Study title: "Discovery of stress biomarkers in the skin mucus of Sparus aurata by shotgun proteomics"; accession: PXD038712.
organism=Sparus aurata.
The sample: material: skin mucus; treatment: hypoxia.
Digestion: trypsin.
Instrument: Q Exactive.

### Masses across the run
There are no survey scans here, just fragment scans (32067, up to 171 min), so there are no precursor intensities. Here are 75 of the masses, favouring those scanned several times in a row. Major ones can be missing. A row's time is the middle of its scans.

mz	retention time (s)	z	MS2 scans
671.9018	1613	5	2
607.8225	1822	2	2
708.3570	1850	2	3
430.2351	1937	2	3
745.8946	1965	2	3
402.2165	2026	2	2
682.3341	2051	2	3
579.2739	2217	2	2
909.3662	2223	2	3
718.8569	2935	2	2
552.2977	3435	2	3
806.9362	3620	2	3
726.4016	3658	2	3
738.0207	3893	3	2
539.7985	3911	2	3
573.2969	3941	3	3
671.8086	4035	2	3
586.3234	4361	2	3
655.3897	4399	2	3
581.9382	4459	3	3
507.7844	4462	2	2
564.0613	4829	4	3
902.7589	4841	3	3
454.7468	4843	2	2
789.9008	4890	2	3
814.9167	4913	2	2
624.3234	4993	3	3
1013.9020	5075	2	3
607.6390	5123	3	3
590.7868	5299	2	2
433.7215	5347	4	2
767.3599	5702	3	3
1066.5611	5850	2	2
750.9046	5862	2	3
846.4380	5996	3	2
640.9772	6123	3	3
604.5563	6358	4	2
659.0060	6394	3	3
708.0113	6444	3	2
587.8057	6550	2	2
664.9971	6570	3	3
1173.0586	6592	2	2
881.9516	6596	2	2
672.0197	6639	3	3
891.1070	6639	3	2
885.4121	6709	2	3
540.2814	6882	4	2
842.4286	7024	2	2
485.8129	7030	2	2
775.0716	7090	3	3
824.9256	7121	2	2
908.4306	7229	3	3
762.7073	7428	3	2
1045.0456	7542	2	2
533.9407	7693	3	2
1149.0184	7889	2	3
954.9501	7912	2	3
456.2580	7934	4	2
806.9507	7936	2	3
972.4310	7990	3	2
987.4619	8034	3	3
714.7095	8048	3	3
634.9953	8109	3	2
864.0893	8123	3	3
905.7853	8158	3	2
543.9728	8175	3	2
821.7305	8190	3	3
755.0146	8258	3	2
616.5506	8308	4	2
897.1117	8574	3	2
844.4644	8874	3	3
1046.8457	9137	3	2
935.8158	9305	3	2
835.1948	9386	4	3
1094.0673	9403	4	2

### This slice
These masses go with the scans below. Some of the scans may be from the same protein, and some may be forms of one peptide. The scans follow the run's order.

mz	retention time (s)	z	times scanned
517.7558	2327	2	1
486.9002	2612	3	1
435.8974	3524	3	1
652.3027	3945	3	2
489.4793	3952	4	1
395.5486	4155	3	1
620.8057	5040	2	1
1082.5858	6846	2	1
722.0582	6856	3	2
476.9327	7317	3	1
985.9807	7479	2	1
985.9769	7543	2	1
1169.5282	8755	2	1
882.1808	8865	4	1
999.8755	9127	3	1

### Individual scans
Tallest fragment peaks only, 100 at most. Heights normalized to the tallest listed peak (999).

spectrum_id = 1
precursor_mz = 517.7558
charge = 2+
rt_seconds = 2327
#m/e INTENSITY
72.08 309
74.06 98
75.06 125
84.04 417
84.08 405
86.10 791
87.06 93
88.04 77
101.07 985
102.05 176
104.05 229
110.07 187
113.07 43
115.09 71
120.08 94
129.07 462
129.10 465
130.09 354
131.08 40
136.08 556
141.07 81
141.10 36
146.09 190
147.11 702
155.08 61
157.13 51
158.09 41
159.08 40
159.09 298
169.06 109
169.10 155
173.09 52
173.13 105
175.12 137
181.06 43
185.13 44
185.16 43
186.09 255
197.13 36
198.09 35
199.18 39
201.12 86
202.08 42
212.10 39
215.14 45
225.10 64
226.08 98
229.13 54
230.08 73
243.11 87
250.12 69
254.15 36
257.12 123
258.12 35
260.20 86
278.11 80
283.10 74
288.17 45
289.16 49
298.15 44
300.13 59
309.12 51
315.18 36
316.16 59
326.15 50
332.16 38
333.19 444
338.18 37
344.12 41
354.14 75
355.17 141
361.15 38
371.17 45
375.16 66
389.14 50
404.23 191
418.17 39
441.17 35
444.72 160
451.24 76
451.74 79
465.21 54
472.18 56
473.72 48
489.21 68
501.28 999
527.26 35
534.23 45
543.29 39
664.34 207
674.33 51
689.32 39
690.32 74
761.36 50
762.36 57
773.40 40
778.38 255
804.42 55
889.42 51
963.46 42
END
Assignments: [(501.28, "y4"), (101.07, "a2"), (147.11, "y1"), (136.08, "imm. Y"), (129.10, "y1-18"), (129.07, "b2"), (333.19, "y2"), (84.04, "imm. Q-17"), (84.08, "imm. K-17"), (130.09, "y1-17"), (159.09, "imm. W"), (778.38, "y6"), (186.09, "int. GQ"), (664.34, "y5"), (404.23, "y3"), (169.10, "int. PA"), (355.17, "int. PAW"), (257.12, "b3"), (87.06, "imm. N"), (243.11, "int. QN"), (278.11, "int. NY"), (354.14, "b4-17"), (250.12, "int. NY-28"), (375.16, "int. NYP"), (300.13, "int. GQN"), (316.16, "y2-17"), (229.13, "a3"), (889.42, "y7-17"), (761.36, "y6-17"), (473.72, "y8-17^2+"), (371.17, "b4"), (534.23, "b5"), (963.46, "y8"), (158.09, "int. GQ-28"), (332.16, "int. YPA"), (141.10, "int. PA-28"), (315.18, "y2-18"), (258.12, "int. AW")]
Best candidate: AGQNYPAWK [0.99]

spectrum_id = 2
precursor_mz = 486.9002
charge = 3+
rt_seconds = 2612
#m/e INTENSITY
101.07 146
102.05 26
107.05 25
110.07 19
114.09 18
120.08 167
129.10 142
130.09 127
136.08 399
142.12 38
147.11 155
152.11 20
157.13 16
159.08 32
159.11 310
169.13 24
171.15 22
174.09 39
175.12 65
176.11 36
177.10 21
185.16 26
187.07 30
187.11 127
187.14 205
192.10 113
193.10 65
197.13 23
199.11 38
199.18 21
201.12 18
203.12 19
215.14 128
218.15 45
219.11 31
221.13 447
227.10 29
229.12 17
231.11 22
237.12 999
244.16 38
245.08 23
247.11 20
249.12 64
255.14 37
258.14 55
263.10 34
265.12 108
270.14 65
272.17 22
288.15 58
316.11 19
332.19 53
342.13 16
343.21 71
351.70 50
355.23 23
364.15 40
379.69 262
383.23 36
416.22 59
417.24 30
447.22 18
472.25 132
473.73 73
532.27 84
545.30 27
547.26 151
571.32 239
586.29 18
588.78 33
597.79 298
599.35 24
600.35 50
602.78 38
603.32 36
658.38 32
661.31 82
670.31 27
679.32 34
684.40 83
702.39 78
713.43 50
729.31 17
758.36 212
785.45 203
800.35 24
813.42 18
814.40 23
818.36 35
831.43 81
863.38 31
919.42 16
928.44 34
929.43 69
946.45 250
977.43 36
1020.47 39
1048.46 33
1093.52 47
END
Assignments: [(237.12, "a2"), (221.13, "int. TF-28"), (136.08, "imm. Y"), (597.79, "y10^2+"), (946.45, "y8"), (120.08, "imm. F"), (147.11, "y1"), (547.26, "y9^2+"), (129.10, "y1-18"), (130.09, "y1-17"), (265.12, "b2"), (831.43, "y7"), (702.39, "y6"), (473.73, "y8^2+"), (929.43, "y8-17"), (249.12, "int. TF"), (416.22, "y7^2+"), (332.19, "y3"), (351.70, "y6^2+"), (1093.52, "y9"), (218.15, "y2"), (364.15, "int. TFD"), (603.32, "y5"), (263.10, "int. FD"), (928.44, "y8-18"), (679.32, "y11^2+"), (588.78, "y10-18^2+"), (670.31, "y11-18^2+"), (102.05, "imm. E"), (245.08, "int. DE"), (814.40, "y7-17"), (231.11, "int. TF-18"), (247.11, "b2-18"), (586.29, "y5-17"), (447.22, "y4"), (201.12, "y2-17"), (813.42, "y7-18"), (229.12, "int. EV")]
Best candidate: TYTFDEVRDNAK [0.99]

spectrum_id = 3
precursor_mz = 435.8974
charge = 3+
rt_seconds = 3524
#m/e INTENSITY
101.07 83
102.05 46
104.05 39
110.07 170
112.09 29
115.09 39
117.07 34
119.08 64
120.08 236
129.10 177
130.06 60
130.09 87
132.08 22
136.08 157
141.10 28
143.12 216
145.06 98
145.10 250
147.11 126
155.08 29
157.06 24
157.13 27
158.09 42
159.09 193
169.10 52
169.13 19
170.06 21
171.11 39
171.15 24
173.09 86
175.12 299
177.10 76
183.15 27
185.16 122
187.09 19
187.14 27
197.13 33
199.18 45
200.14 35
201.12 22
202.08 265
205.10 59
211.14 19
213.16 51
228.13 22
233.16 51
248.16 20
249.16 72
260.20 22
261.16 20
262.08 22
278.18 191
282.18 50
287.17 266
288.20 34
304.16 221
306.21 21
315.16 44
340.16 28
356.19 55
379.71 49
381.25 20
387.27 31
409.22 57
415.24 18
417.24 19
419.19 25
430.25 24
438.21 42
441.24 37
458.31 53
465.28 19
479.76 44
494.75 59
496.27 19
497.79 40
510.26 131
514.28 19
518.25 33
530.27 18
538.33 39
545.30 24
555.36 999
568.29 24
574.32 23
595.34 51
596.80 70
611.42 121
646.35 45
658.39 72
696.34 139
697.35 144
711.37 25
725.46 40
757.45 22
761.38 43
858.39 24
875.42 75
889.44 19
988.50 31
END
Assignments: [(175.12, "y1"), (120.08, "imm. F"), (304.16, "y2"), (143.12, "a2"), (875.42, "y7"), (596.80, "y10^2+"), (494.75, "y8^2+"), (102.05, "imm. E"), (646.35, "y5"), (315.16, "y5-17^2+"), (761.38, "y6"), (438.21, "y7^2+"), (158.09, "y1-17"), (171.11, "b2"), (518.25, "y4"), (988.50, "y8"), (112.09, "imm. R-17"), (419.19, "y3"), (568.29, "y9^2+"), (858.39, "y7-17"), (545.30, "b5")]
Best candidate: IGFLNDKVDER [0.99]

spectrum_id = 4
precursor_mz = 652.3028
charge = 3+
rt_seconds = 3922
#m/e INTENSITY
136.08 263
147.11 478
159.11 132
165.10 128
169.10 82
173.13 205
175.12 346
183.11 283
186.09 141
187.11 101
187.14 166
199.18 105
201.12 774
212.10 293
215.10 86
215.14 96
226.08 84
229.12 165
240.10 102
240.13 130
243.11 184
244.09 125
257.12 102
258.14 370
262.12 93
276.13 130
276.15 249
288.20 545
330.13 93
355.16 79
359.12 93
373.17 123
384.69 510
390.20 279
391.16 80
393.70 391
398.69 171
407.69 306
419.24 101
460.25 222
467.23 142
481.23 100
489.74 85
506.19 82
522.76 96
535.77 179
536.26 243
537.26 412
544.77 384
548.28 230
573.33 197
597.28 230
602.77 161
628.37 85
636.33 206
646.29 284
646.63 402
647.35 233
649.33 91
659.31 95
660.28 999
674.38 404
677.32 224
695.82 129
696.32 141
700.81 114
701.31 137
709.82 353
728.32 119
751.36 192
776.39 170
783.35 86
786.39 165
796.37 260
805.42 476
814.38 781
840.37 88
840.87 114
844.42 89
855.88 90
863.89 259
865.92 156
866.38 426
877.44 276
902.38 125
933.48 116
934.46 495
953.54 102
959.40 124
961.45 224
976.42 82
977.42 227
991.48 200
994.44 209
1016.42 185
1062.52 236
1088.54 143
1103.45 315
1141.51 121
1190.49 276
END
Assignments: [(660.28, "b10^2+"), (814.38, "b6"), (201.12, "a2"), (147.11, "y1"), (866.38, "y7"), (537.26, "y4"), (646.63, "precursor-17^3+"), (258.14, "y2-18"), (709.82, "b11^2+"), (407.69, "b6^2+"), (646.29, "precursor-18^3+"), (390.20, "y3"), (136.08, "imm. Y"), (796.37, "b6-18"), (863.89, "y13^2+"), (276.15, "y2"), (548.28, "b4"), (977.42, "y8-17"), (961.45, "b7"), (677.32, "b5"), (994.44, "y8"), (636.33, "y5"), (751.36, "y6"), (398.69, "b6-18^2+"), (786.39, "a6"), (229.12, "b2"), (602.77, "b9^2+"), (701.31, "b11-18^2+ 13C"), (276.13, "int. FQ"), (244.09, "int. QD"), (373.17, "y3-17"), (1141.51, "y9"), (700.81, "b11-18^2+"), (840.87, "b13^2+ 13C"), (187.11, "int. DV-28"), (419.24, "int. VYR"), (481.23, "b7^2+"), (659.31, "b5-18"), (359.12, "int. QDD"), (262.12, "int. FN"), (330.13, "int. DDV"), (649.33, "a5"), (840.37, "b13^2+"), (215.10, "int. DV"), (783.35, "b12^2+"), (506.19, "int. FQDD"), (976.42, "y8-18"), (391.16, "int. FQD")]
Best candidate: EVYREHFQDDVFNEK [0.99]
Probably mixed in: GGQQEMTLGDLR (2+, m/z 652.82): y1 175.12, b3 243.11, y2 288.20, y4 460.25, y5 573.33, y6 674.38, y7 805.42, y8 934.46, y9 1062.52

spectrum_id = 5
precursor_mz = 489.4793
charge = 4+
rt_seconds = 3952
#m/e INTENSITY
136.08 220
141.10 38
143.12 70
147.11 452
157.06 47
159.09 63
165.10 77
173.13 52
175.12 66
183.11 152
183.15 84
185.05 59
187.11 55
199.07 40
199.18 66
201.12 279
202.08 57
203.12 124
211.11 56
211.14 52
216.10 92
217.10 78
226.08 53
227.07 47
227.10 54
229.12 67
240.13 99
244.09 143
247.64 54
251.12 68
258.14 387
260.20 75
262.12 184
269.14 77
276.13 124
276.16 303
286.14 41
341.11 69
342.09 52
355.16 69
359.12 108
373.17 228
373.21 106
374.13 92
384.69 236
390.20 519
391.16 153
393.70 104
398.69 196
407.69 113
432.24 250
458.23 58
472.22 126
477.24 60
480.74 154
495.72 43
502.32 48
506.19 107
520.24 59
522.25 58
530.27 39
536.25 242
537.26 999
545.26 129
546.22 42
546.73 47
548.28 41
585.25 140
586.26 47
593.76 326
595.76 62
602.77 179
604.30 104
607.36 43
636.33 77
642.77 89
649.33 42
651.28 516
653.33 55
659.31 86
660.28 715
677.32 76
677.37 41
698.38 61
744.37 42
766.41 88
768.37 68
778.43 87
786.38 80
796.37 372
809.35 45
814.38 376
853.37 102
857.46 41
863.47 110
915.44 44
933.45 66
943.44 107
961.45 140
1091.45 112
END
The same neutral mass as scan 4, in a different charge state and at about the same time. The peaks in common include that scan's b7, b9^2+, b10^2+, y1, y2, y3, y4 and y5.
Assignments: [(537.26, "y4"), (660.28, "b10^2+"), (390.20, "y3"), (651.28, "b10-18^2+"), (147.11, "y1"), (258.14, "y2-18"), (814.38, "b6"), (796.37, "b6-18"), (593.76, "b9-18^2+"), (276.16, "y2"), (201.12, "a2"), (536.25, "b8-18^2+"), (373.17, "y3-17"), (136.08, "imm. Y"), (398.69, "b6-18^2+"), (262.12, "int. FN"), (602.77, "b9^2+"), (391.16, "int. FQD"), (244.09, "int. QD"), (961.45, "b7"), (545.26, "b8^2+"), (472.22, "b7-18^2+"), (276.13, "int. FQ"), (407.69, "b6^2+"), (359.12, "int. QDD"), (943.44, "b7-18"), (506.19, "int. FQDD"), (216.10, "int. QD-28"), (659.31, "b5-18"), (786.38, "a6"), (636.33, "y5"), (269.14, "y4^2+"), (677.32, "b5"), (229.12, "b2"), (933.45, "a7"), (520.24, "y4-17"), (211.11, "b2-18"), (649.33, "a5"), (548.28, "b4"), (530.27, "b4-18")]
Best candidate: EVYREHFQDDVFNEK [0.99]

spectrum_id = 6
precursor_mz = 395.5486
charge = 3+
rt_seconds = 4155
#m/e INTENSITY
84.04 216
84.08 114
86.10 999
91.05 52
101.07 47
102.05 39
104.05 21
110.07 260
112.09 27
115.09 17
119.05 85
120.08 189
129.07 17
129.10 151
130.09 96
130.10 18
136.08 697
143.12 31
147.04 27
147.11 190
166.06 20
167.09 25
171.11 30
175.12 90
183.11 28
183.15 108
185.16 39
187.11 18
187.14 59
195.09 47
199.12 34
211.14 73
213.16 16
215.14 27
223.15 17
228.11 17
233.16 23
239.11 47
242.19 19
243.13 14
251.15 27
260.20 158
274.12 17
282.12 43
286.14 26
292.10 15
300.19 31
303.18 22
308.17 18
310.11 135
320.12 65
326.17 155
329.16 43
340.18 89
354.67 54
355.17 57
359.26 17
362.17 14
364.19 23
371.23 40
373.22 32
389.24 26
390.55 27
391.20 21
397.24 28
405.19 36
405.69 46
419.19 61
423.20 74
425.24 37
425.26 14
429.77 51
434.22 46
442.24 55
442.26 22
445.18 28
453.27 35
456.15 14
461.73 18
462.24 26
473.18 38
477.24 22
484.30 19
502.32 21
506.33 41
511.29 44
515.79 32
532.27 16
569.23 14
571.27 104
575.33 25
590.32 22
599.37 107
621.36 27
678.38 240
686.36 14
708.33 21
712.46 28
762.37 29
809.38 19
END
Assignments: [(86.10, "imm. L/I"), (136.08, "imm. Y"), (110.07, "imm. H"), (84.04, "imm. E-18"), (147.11, "y1"), (260.20, "y2"), (129.10, "y1-18"), (310.11, "int. N[Deamidated]GH"), (84.08, "imm. K-17"), (183.15, "int. LP-28"), (599.37, "y5"), (130.09, "y1-17"), (340.18, "int. PIE"), (423.20, "int. N[Deamidated]GHL"), (211.14, "int. LP"), (195.09, "int. GH"), (511.29, "y9^2+"), (371.23, "y3-18"), (102.05, "imm. E"), (473.18, "b4"), (453.27, "int. LPIE"), (300.19, "y5^2+"), (445.18, "a4"), (712.46, "y6"), (251.15, "int. HL"), (215.14, "int. IE-28"), (389.24, "y3"), (167.09, "int. GH-28"), (502.32, "y4"), (242.19, "y2-18"), (308.17, "int. GHL"), (223.15, "int. HL-28"), (425.26, "y7^2+"), (569.23, "b5-17"), (456.15, "b4-17"), (243.13, "int. IE")]
Best candidate: YN[Deamidated]GHLPIEIK [0.98]

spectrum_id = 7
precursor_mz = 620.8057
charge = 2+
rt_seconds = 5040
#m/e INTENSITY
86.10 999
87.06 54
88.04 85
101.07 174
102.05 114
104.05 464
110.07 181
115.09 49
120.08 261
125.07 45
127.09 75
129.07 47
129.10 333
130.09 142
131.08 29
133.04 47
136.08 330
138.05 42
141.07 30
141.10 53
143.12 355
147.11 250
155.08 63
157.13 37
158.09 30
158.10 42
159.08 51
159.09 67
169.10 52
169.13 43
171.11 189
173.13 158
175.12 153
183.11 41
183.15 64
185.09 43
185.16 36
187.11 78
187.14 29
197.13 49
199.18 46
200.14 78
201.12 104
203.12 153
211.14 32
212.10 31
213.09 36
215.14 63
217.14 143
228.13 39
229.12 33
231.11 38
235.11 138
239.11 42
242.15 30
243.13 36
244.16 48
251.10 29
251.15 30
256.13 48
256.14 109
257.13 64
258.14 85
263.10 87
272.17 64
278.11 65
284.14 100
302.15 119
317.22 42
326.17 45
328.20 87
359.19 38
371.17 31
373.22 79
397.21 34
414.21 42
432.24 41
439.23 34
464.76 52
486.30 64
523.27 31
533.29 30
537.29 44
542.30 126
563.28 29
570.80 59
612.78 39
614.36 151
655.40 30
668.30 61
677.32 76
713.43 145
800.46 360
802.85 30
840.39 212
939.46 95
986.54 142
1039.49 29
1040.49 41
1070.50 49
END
Assignments: [(86.10, "imm. L/I"), (104.05, "imm. M"), (143.12, "a2"), (129.10, "y1-18"), (136.08, "imm. Y"), (147.11, "y1"), (840.39, "y7"), (171.11, "b2"), (130.09, "y1-17"), (302.15, "b3"), (284.14, "b3-18"), (939.46, "y8"), (88.04, "imm. D"), (677.32, "y6"), (87.06, "imm. N"), (1070.50, "y9"), (317.22, "y3"), (432.24, "y4"), (563.28, "y5")]
Best candidate: GIMVYNMDAVK [0.99]

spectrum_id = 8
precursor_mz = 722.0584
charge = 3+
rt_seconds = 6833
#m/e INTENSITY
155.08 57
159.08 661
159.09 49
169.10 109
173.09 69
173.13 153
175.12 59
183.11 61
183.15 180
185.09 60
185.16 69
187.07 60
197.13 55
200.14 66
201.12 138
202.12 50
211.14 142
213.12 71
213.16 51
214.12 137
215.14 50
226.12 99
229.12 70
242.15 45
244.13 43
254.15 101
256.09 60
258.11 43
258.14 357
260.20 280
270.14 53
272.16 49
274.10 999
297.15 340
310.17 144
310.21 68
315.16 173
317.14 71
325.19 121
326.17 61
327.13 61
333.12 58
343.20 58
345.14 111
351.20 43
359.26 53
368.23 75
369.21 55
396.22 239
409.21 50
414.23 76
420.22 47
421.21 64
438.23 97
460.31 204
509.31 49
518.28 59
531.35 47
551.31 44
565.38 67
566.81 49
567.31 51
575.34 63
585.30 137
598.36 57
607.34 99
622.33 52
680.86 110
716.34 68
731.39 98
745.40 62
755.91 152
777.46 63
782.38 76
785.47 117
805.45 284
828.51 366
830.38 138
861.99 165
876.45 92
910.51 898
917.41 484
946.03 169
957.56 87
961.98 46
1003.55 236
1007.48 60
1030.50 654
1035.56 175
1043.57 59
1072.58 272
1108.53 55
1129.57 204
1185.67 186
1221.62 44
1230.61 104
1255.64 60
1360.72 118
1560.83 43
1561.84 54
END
Assignments: [(274.10, "b3"), (910.51, "y17^2+"), (159.08, "b2"), (805.45, "y15^2+"), (260.20, "y2"), (1003.55, "y19^2+"), (460.31, "y4"), (946.03, "y18^2+"), (861.99, "y16^2+"), (755.91, "y14^2+"), (325.19, "int. NPL"), (785.47, "y7"), (345.14, "b4"), (317.14, "a4"), (310.21, "int. PLV"), (565.38, "int. PLVVR"), (575.34, "y5"), (326.17, "int. PLD"), (327.13, "b4-18"), (1255.64, "y12"), (256.09, "b3-18"), (1043.57, "y10"), (359.26, "y3"), (258.11, "int. ADA")]
Best candidate: SADAPLVVRPDSGNPLDTVLK [0.99]
Probably mixed in: AAATVLSNMFQYK (2+, m/z 722.37): b3 214.12, y2 310.17, b4 315.16, b5 414.23, y3 438.23, y4 585.30, y5 716.34, y6 830.38, y7 917.41, y8 1030.50, y9 1129.57, y10 1230.61

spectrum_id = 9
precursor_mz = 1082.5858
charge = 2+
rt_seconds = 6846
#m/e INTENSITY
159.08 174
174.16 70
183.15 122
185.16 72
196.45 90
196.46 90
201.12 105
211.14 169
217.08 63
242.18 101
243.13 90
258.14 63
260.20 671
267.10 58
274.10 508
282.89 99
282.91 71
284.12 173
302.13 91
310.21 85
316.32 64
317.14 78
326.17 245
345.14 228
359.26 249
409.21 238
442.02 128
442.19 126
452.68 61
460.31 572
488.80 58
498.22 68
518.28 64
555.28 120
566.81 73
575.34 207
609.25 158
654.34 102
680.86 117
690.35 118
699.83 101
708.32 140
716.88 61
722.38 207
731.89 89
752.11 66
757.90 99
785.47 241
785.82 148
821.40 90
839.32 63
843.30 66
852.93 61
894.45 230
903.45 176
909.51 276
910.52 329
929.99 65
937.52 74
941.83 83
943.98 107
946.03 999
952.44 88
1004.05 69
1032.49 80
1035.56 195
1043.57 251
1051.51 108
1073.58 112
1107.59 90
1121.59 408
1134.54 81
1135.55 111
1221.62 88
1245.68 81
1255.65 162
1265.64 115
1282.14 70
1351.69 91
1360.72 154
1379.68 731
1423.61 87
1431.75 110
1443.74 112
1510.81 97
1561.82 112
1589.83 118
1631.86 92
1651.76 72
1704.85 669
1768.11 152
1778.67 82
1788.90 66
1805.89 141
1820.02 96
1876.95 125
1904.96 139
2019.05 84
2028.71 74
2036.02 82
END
Same neutral mass as scan 8, in a different charge state and at about the same time. Shared peaks include that scan's y3, y4, y5, y7, y10, y12, y17^2+ and y18^2+.
Assignments: [(946.03, "y18^2+"), (1379.68, "b14"), (260.20, "y2"), (1704.85, "b17"), (460.31, "y4"), (274.10, "b3"), (1121.59, "b11"), (910.52, "y17^2+"), (909.51, "b9"), (1043.57, "y10"), (359.26, "y3"), (326.17, "int. PLD"), (785.47, "y7"), (894.45, "b18-18^2+"), (345.14, "b4"), (575.34, "y5"), (903.45, "b18^2+"), (159.08, "b2"), (284.12, "int. DAP"), (211.14, "int. PL"), (1255.65, "y12"), (1805.89, "b18"), (1904.96, "b19"), (442.19, "b5"), (183.15, "int. PL-28"), (555.28, "b6"), (690.35, "b14^2+"), (1589.83, "b16"), (1265.64, "b13"), (1073.58, "precursor-18^2+"), (1561.82, "a16"), (943.98, "b19-18^2+"), (201.12, "int. TV"), (654.34, "b7"), (242.18, "y2-18"), (1510.81, "y14"), (1820.02, "y17"), (1351.69, "a14"), (310.21, "int. PLV"), (317.14, "a4"), (937.52, "y18-17^2+"), (217.08, "int. DT"), (852.93, "b17^2+")]
Best candidate: SADAPLVVRPDSGNPLDTVLK [0.99]

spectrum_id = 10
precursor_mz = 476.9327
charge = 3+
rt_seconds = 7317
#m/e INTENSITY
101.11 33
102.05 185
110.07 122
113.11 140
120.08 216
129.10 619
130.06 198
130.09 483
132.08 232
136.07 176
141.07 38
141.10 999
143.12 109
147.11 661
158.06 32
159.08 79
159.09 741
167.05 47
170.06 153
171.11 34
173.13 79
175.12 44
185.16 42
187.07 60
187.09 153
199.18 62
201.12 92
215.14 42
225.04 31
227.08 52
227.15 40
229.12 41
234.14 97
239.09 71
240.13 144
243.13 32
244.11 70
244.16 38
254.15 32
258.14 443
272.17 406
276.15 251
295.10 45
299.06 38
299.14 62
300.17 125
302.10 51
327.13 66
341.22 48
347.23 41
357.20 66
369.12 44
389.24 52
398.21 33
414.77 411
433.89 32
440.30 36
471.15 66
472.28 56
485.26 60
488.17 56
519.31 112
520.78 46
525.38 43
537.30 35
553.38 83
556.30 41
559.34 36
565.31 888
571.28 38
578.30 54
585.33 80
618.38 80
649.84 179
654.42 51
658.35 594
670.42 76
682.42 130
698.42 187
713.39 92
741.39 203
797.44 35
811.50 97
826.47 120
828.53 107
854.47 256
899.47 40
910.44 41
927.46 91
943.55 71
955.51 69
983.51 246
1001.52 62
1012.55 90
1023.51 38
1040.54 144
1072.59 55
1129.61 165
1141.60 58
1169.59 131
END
Assignments: [(565.31, "y10^2+"), (159.09, "imm. W"), (147.11, "y1"), (129.10, "y1-18"), (658.35, "y11^2+"), (130.09, "y1-17"), (258.14, "y2-18"), (414.77, "y7^2+"), (272.17, "a2"), (276.15, "y2"), (698.42, "y6-17"), (102.05, "imm. E"), (649.84, "y11-17^2+"), (1129.61, "y10"), (1040.54, "b9"), (300.17, "b2"), (143.12, "int. GL-28"), (828.53, "y7"), (811.50, "y7-17"), (201.12, "int. DL-28"), (927.46, "b8"), (1012.55, "a9"), (159.08, "int. GE-28"), (943.55, "y8"), (244.11, "int. WG"), (187.07, "int. GE"), (488.17, "int. WGED"), (472.28, "y8^2+"), (1072.59, "y9"), (389.24, "y3"), (302.10, "int. GED"), (520.78, "b9^2+"), (215.14, "int. IE-28"), (229.12, "int. DL"), (910.44, "b8-17"), (556.30, "y10-18^2+"), (899.47, "a8"), (1023.51, "b9-17"), (440.30, "int. LRGL"), (559.34, "y5"), (171.11, "int. GL"), (101.11, "imm. K"), (243.13, "int. IE")]
Best candidate: IWGEDLRGLIEK [0.99]

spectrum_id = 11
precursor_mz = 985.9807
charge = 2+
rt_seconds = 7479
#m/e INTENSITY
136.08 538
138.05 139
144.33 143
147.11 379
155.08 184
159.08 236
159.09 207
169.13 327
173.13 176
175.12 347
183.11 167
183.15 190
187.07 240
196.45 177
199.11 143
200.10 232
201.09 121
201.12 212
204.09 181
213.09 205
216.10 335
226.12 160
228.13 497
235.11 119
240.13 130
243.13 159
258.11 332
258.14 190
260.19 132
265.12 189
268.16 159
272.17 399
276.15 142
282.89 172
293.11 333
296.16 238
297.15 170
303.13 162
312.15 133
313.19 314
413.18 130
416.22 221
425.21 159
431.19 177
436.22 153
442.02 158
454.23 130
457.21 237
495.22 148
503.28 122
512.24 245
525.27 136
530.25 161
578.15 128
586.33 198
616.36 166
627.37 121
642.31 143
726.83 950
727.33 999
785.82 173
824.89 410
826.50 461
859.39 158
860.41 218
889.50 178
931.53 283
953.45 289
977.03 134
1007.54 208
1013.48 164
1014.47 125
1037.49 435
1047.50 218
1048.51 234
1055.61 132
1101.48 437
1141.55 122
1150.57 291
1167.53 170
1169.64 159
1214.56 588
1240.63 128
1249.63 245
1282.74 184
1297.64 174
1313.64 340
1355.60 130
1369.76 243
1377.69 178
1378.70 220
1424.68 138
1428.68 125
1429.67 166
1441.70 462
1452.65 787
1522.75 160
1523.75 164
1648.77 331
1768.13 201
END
Assignments: [(1214.56, "y10"), (1441.70, "y12"), (1101.48, "y9"), (1037.49, "y9-64"), (175.12, "y1"), (1313.64, "y11"), (216.10, "b3"), (1150.57, "y10-64"), (512.24, "b6-18"), (1249.63, "y11-64"), (1378.70, "y12-64 13C"), (1377.69, "y12-64"), (431.19, "b5"), (1523.75, "y13-18 13C"), (530.25, "b6"), (1522.75, "y13-18"), (413.18, "b5-18")]
Best candidate: AGSNTVQVISDFDM[Oxidation]TLTR [0.90]

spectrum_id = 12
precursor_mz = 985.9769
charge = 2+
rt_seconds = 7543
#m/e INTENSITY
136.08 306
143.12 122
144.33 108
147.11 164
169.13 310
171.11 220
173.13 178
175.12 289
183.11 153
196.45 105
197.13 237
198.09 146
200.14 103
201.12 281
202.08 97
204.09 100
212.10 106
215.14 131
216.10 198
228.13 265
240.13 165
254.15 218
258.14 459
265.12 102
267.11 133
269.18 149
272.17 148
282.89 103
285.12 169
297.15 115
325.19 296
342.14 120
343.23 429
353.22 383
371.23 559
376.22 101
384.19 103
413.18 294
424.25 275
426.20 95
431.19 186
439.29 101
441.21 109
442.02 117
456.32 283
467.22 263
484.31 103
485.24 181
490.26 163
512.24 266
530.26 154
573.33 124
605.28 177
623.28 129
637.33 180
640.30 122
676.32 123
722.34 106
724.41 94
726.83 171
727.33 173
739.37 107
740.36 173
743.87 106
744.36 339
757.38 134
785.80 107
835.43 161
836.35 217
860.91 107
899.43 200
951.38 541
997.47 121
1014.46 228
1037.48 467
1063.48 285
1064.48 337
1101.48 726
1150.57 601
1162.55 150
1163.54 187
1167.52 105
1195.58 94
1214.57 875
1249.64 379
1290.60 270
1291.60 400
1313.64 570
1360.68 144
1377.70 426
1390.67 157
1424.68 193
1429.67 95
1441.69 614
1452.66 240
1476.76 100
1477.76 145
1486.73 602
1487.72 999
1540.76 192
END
The same precursor as scan 11. The peaks in common include that scan's b3, b5, b6, y1, y9, y10, y11 and y12.
Assignments: [(1214.57, "y10"), (1101.48, "y9"), (1441.69, "y12"), (1150.57, "y10-64"), (1313.64, "y11"), (1037.48, "y9-64"), (1377.70, "y12-64"), (1249.64, "y11-64"), (413.18, "b5-18"), (175.12, "y1"), (512.24, "b6-18"), (1014.46, "y8"), (899.43, "y7"), (216.10, "b3"), (1424.68, "y12-17"), (1540.76, "y13"), (431.19, "b5"), (637.33, "y5"), (740.36, "b8-17"), (835.43, "y7-64"), (530.26, "b6"), (198.09, "b3-18"), (1477.76, "y13-64 13C"), (757.38, "b8"), (573.33, "y5-64"), (640.30, "b7-18"), (739.37, "b8-18"), (1476.76, "y13-64")]
Best candidate: AGSNTVQVISDFDM[Oxidation]TLTR [0.99]

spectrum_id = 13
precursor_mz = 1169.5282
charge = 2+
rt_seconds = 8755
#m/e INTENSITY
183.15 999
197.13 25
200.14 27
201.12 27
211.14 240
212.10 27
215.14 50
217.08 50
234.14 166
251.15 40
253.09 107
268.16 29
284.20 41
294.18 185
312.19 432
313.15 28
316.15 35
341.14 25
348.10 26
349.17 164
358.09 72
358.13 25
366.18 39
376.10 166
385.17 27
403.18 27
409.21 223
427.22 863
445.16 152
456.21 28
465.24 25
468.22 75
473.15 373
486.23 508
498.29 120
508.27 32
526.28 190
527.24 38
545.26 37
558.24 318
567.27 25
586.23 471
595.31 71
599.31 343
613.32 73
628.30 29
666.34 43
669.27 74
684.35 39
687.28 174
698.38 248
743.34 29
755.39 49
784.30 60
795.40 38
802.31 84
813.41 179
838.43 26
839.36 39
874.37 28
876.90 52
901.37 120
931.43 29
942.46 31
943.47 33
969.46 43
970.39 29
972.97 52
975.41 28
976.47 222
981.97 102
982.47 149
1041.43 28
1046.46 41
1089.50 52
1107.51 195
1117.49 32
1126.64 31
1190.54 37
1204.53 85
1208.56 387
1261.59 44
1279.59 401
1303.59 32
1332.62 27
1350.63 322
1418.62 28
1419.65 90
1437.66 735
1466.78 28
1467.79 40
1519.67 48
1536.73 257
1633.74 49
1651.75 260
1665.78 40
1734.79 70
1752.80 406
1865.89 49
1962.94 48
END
Assignments: [(183.15, "int. PI-28"), (427.22, "int. PITD"), (1437.66, "y13"), (486.23, "y4"), (586.23, "b5"), (312.19, "int. PIT"), (1752.80, "y16"), (1279.59, "y11"), (1208.56, "y10"), (473.15, "b4"), (599.31, "y5"), (1350.63, "y12"), (558.24, "a5"), (1651.75, "y15"), (1536.73, "y14"), (698.38, "y6"), (211.14, "int. PI"), (976.47, "y8"), (1107.51, "y9"), (526.28, "int. PITDV"), (294.18, "int. PIT-18"), (813.41, "y7"), (687.28, "b6"), (376.10, "b3"), (234.14, "y2"), (349.17, "y3"), (445.16, "a4"), (982.47, "y18^2+ 13C"), (901.37, "b8"), (253.09, "int. HD"), (981.97, "y18^2+"), (1419.65, "y13-18"), (802.31, "b7"), (468.22, "y4-18"), (669.27, "b6-18"), (613.32, "int. PITDVS"), (358.09, "b3-18"), (1734.79, "y16-18"), (784.30, "b7-18"), (972.97, "y18-18^2+"), (1089.50, "y9-18"), (876.90, "y16^2+"), (217.08, "int. TD"), (215.14, "int. IT"), (1633.74, "y15-18"), (1865.89, "y17"), (1962.94, "y18"), (1261.59, "y11-18"), (251.15, "int. LH"), (366.18, "int. LHD"), (795.40, "y7-18"), (1190.54, "y10-18"), (316.15, "int. TDV"), (970.39, "b9-18"), (1041.43, "b10-18"), (1332.62, "y12-18"), (403.18, "int. TDVS"), (348.10, "a3"), (465.24, "int. DVLH"), (197.13, "int. IT-18")]
Best candidate: C[Pyro-carbamidomethyl]TMPITDVSAATMYDVLHDSK [0.70]; alternatively another sequence or form [0.30]

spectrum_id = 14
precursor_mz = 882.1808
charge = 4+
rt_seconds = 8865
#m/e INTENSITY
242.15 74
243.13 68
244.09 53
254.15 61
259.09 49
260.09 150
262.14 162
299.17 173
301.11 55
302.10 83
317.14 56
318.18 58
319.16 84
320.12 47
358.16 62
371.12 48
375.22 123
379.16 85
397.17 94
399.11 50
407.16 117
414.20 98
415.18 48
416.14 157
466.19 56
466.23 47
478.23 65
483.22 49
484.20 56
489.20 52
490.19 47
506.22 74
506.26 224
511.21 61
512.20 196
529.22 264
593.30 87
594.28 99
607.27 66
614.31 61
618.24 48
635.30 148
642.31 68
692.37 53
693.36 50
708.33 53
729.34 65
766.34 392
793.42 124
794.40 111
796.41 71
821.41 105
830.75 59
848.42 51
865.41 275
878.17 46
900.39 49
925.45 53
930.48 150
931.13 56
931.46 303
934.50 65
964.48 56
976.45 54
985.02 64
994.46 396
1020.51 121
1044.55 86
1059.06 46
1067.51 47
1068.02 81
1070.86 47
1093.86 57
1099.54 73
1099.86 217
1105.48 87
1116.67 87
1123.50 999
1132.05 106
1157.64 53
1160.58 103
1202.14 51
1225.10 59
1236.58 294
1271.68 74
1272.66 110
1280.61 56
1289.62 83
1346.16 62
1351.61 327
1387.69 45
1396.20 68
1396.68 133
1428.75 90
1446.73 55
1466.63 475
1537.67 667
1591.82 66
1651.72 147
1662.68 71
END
Assignments: [(1099.86, "y30^3+ 13C"), (930.48, "y8"), (793.42, "y7"), (593.30, "y5"), (1289.62, "b24-18^2+"), (1068.02, "y19^2+ 13C"), (1271.68, "y11"), (1099.54, "y30^3+"), (1396.20, "y25^2+"), (318.18, "y3"), (1280.61, "y23-17^2+"), (317.14, "b3"), (931.13, "y25^3+"), (692.37, "y6"), (489.20, "b5"), (618.24, "b6-18"), (1067.51, "y19^2+"), (1387.69, "y25-17^2+")]
Best candidate: TQSGDFVTLEEGKGDLEEYGVDLLHTVFQNGK [0.90]

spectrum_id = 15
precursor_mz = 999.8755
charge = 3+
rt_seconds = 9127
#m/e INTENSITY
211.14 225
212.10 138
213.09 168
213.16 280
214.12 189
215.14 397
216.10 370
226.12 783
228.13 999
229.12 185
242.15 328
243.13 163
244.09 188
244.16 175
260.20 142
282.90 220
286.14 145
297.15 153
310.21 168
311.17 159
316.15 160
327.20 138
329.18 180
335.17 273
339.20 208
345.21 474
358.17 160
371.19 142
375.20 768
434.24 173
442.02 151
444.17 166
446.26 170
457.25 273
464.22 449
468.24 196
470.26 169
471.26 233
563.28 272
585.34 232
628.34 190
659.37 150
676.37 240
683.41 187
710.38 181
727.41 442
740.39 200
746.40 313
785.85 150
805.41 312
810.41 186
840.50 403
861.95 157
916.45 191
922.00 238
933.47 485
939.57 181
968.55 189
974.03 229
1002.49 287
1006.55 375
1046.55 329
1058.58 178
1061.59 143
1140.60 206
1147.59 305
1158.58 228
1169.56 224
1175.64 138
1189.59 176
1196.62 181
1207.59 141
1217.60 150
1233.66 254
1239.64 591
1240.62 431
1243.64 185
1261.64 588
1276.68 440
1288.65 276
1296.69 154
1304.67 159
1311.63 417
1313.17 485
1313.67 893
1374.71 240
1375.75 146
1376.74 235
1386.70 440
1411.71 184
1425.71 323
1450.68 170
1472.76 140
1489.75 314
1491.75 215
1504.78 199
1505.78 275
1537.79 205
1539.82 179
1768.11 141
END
Assignments: [(1261.64, "y11"), (933.47, "y8"), (464.22, "y4"), (1046.55, "y9"), (1489.75, "y13"), (805.41, "y7"), (1147.59, "y10"), (213.16, "b2"), (335.17, "y3"), (563.28, "y5"), (676.37, "y6"), (683.41, "b6"), (310.21, "b3")]
Best candidate: VLPPYIRVIQGDGVDINTLQEIVEGMK picked at isotope +1 [0.95]

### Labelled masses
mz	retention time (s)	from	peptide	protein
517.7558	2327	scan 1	AGQNYPAWK	stard14
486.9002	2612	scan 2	TYTFDEVRDNAK	NAMPT
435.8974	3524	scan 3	IGFLNDKVDER	NT5C3B
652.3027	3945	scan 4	EVYREHFQDDVFNEK	NAMPT
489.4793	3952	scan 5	EVYREHFQDDVFNEK	NAMPT
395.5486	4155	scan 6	YN[Deamidated]GHLPIEIK	NAMPT
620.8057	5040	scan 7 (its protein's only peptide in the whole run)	GIMVYNMDAVK	ACSL3 (rests on one peptide)
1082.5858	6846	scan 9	SADAPLVVRPDSGNPLDTVLK	NAMPT
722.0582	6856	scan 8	SADAPLVVRPDSGNPLDTVLK	NAMPT
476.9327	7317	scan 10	IWGEDLRGLIEK	NAMPT
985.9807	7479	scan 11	AGSNTVQVISDFDM[Oxidation]TLTR	NT5C3B
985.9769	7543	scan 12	AGSNTVQVISDFDM[Oxidation]TLTR	NT5C3B
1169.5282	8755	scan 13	C[Pyro-carbamidomethyl]TMPITDVSAATMYDVLHDSK (uncertain)	stard14, if the peptide is right
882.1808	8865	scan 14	TQSGDFVTLEEGKGDLEEYGVDLLHTVFQNGK	NAMPT
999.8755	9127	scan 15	VLPPYIRVIQGDGVDINTLQEIVEGMK picked at isotope +1	NAMPT

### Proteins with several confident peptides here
- Scans 2, 4, 5, 6, 8, 9, 10, 14 and 15: 7 peptides of Nicotinamide phosphoribosyltransferase (NAMPT, A0A671Z1X5). These scans cover residues 84-98, 107-116, 289-300, 302-322, 342-368, 434-465 and 469-480 of its 486 residues.
- Scans 3, 11 and 12: 2 peptides of 5'-nucleotidase (NT5C3B, A0A671XPD1). These scans cover residues 35-52 and 254-264 of its 296 residues.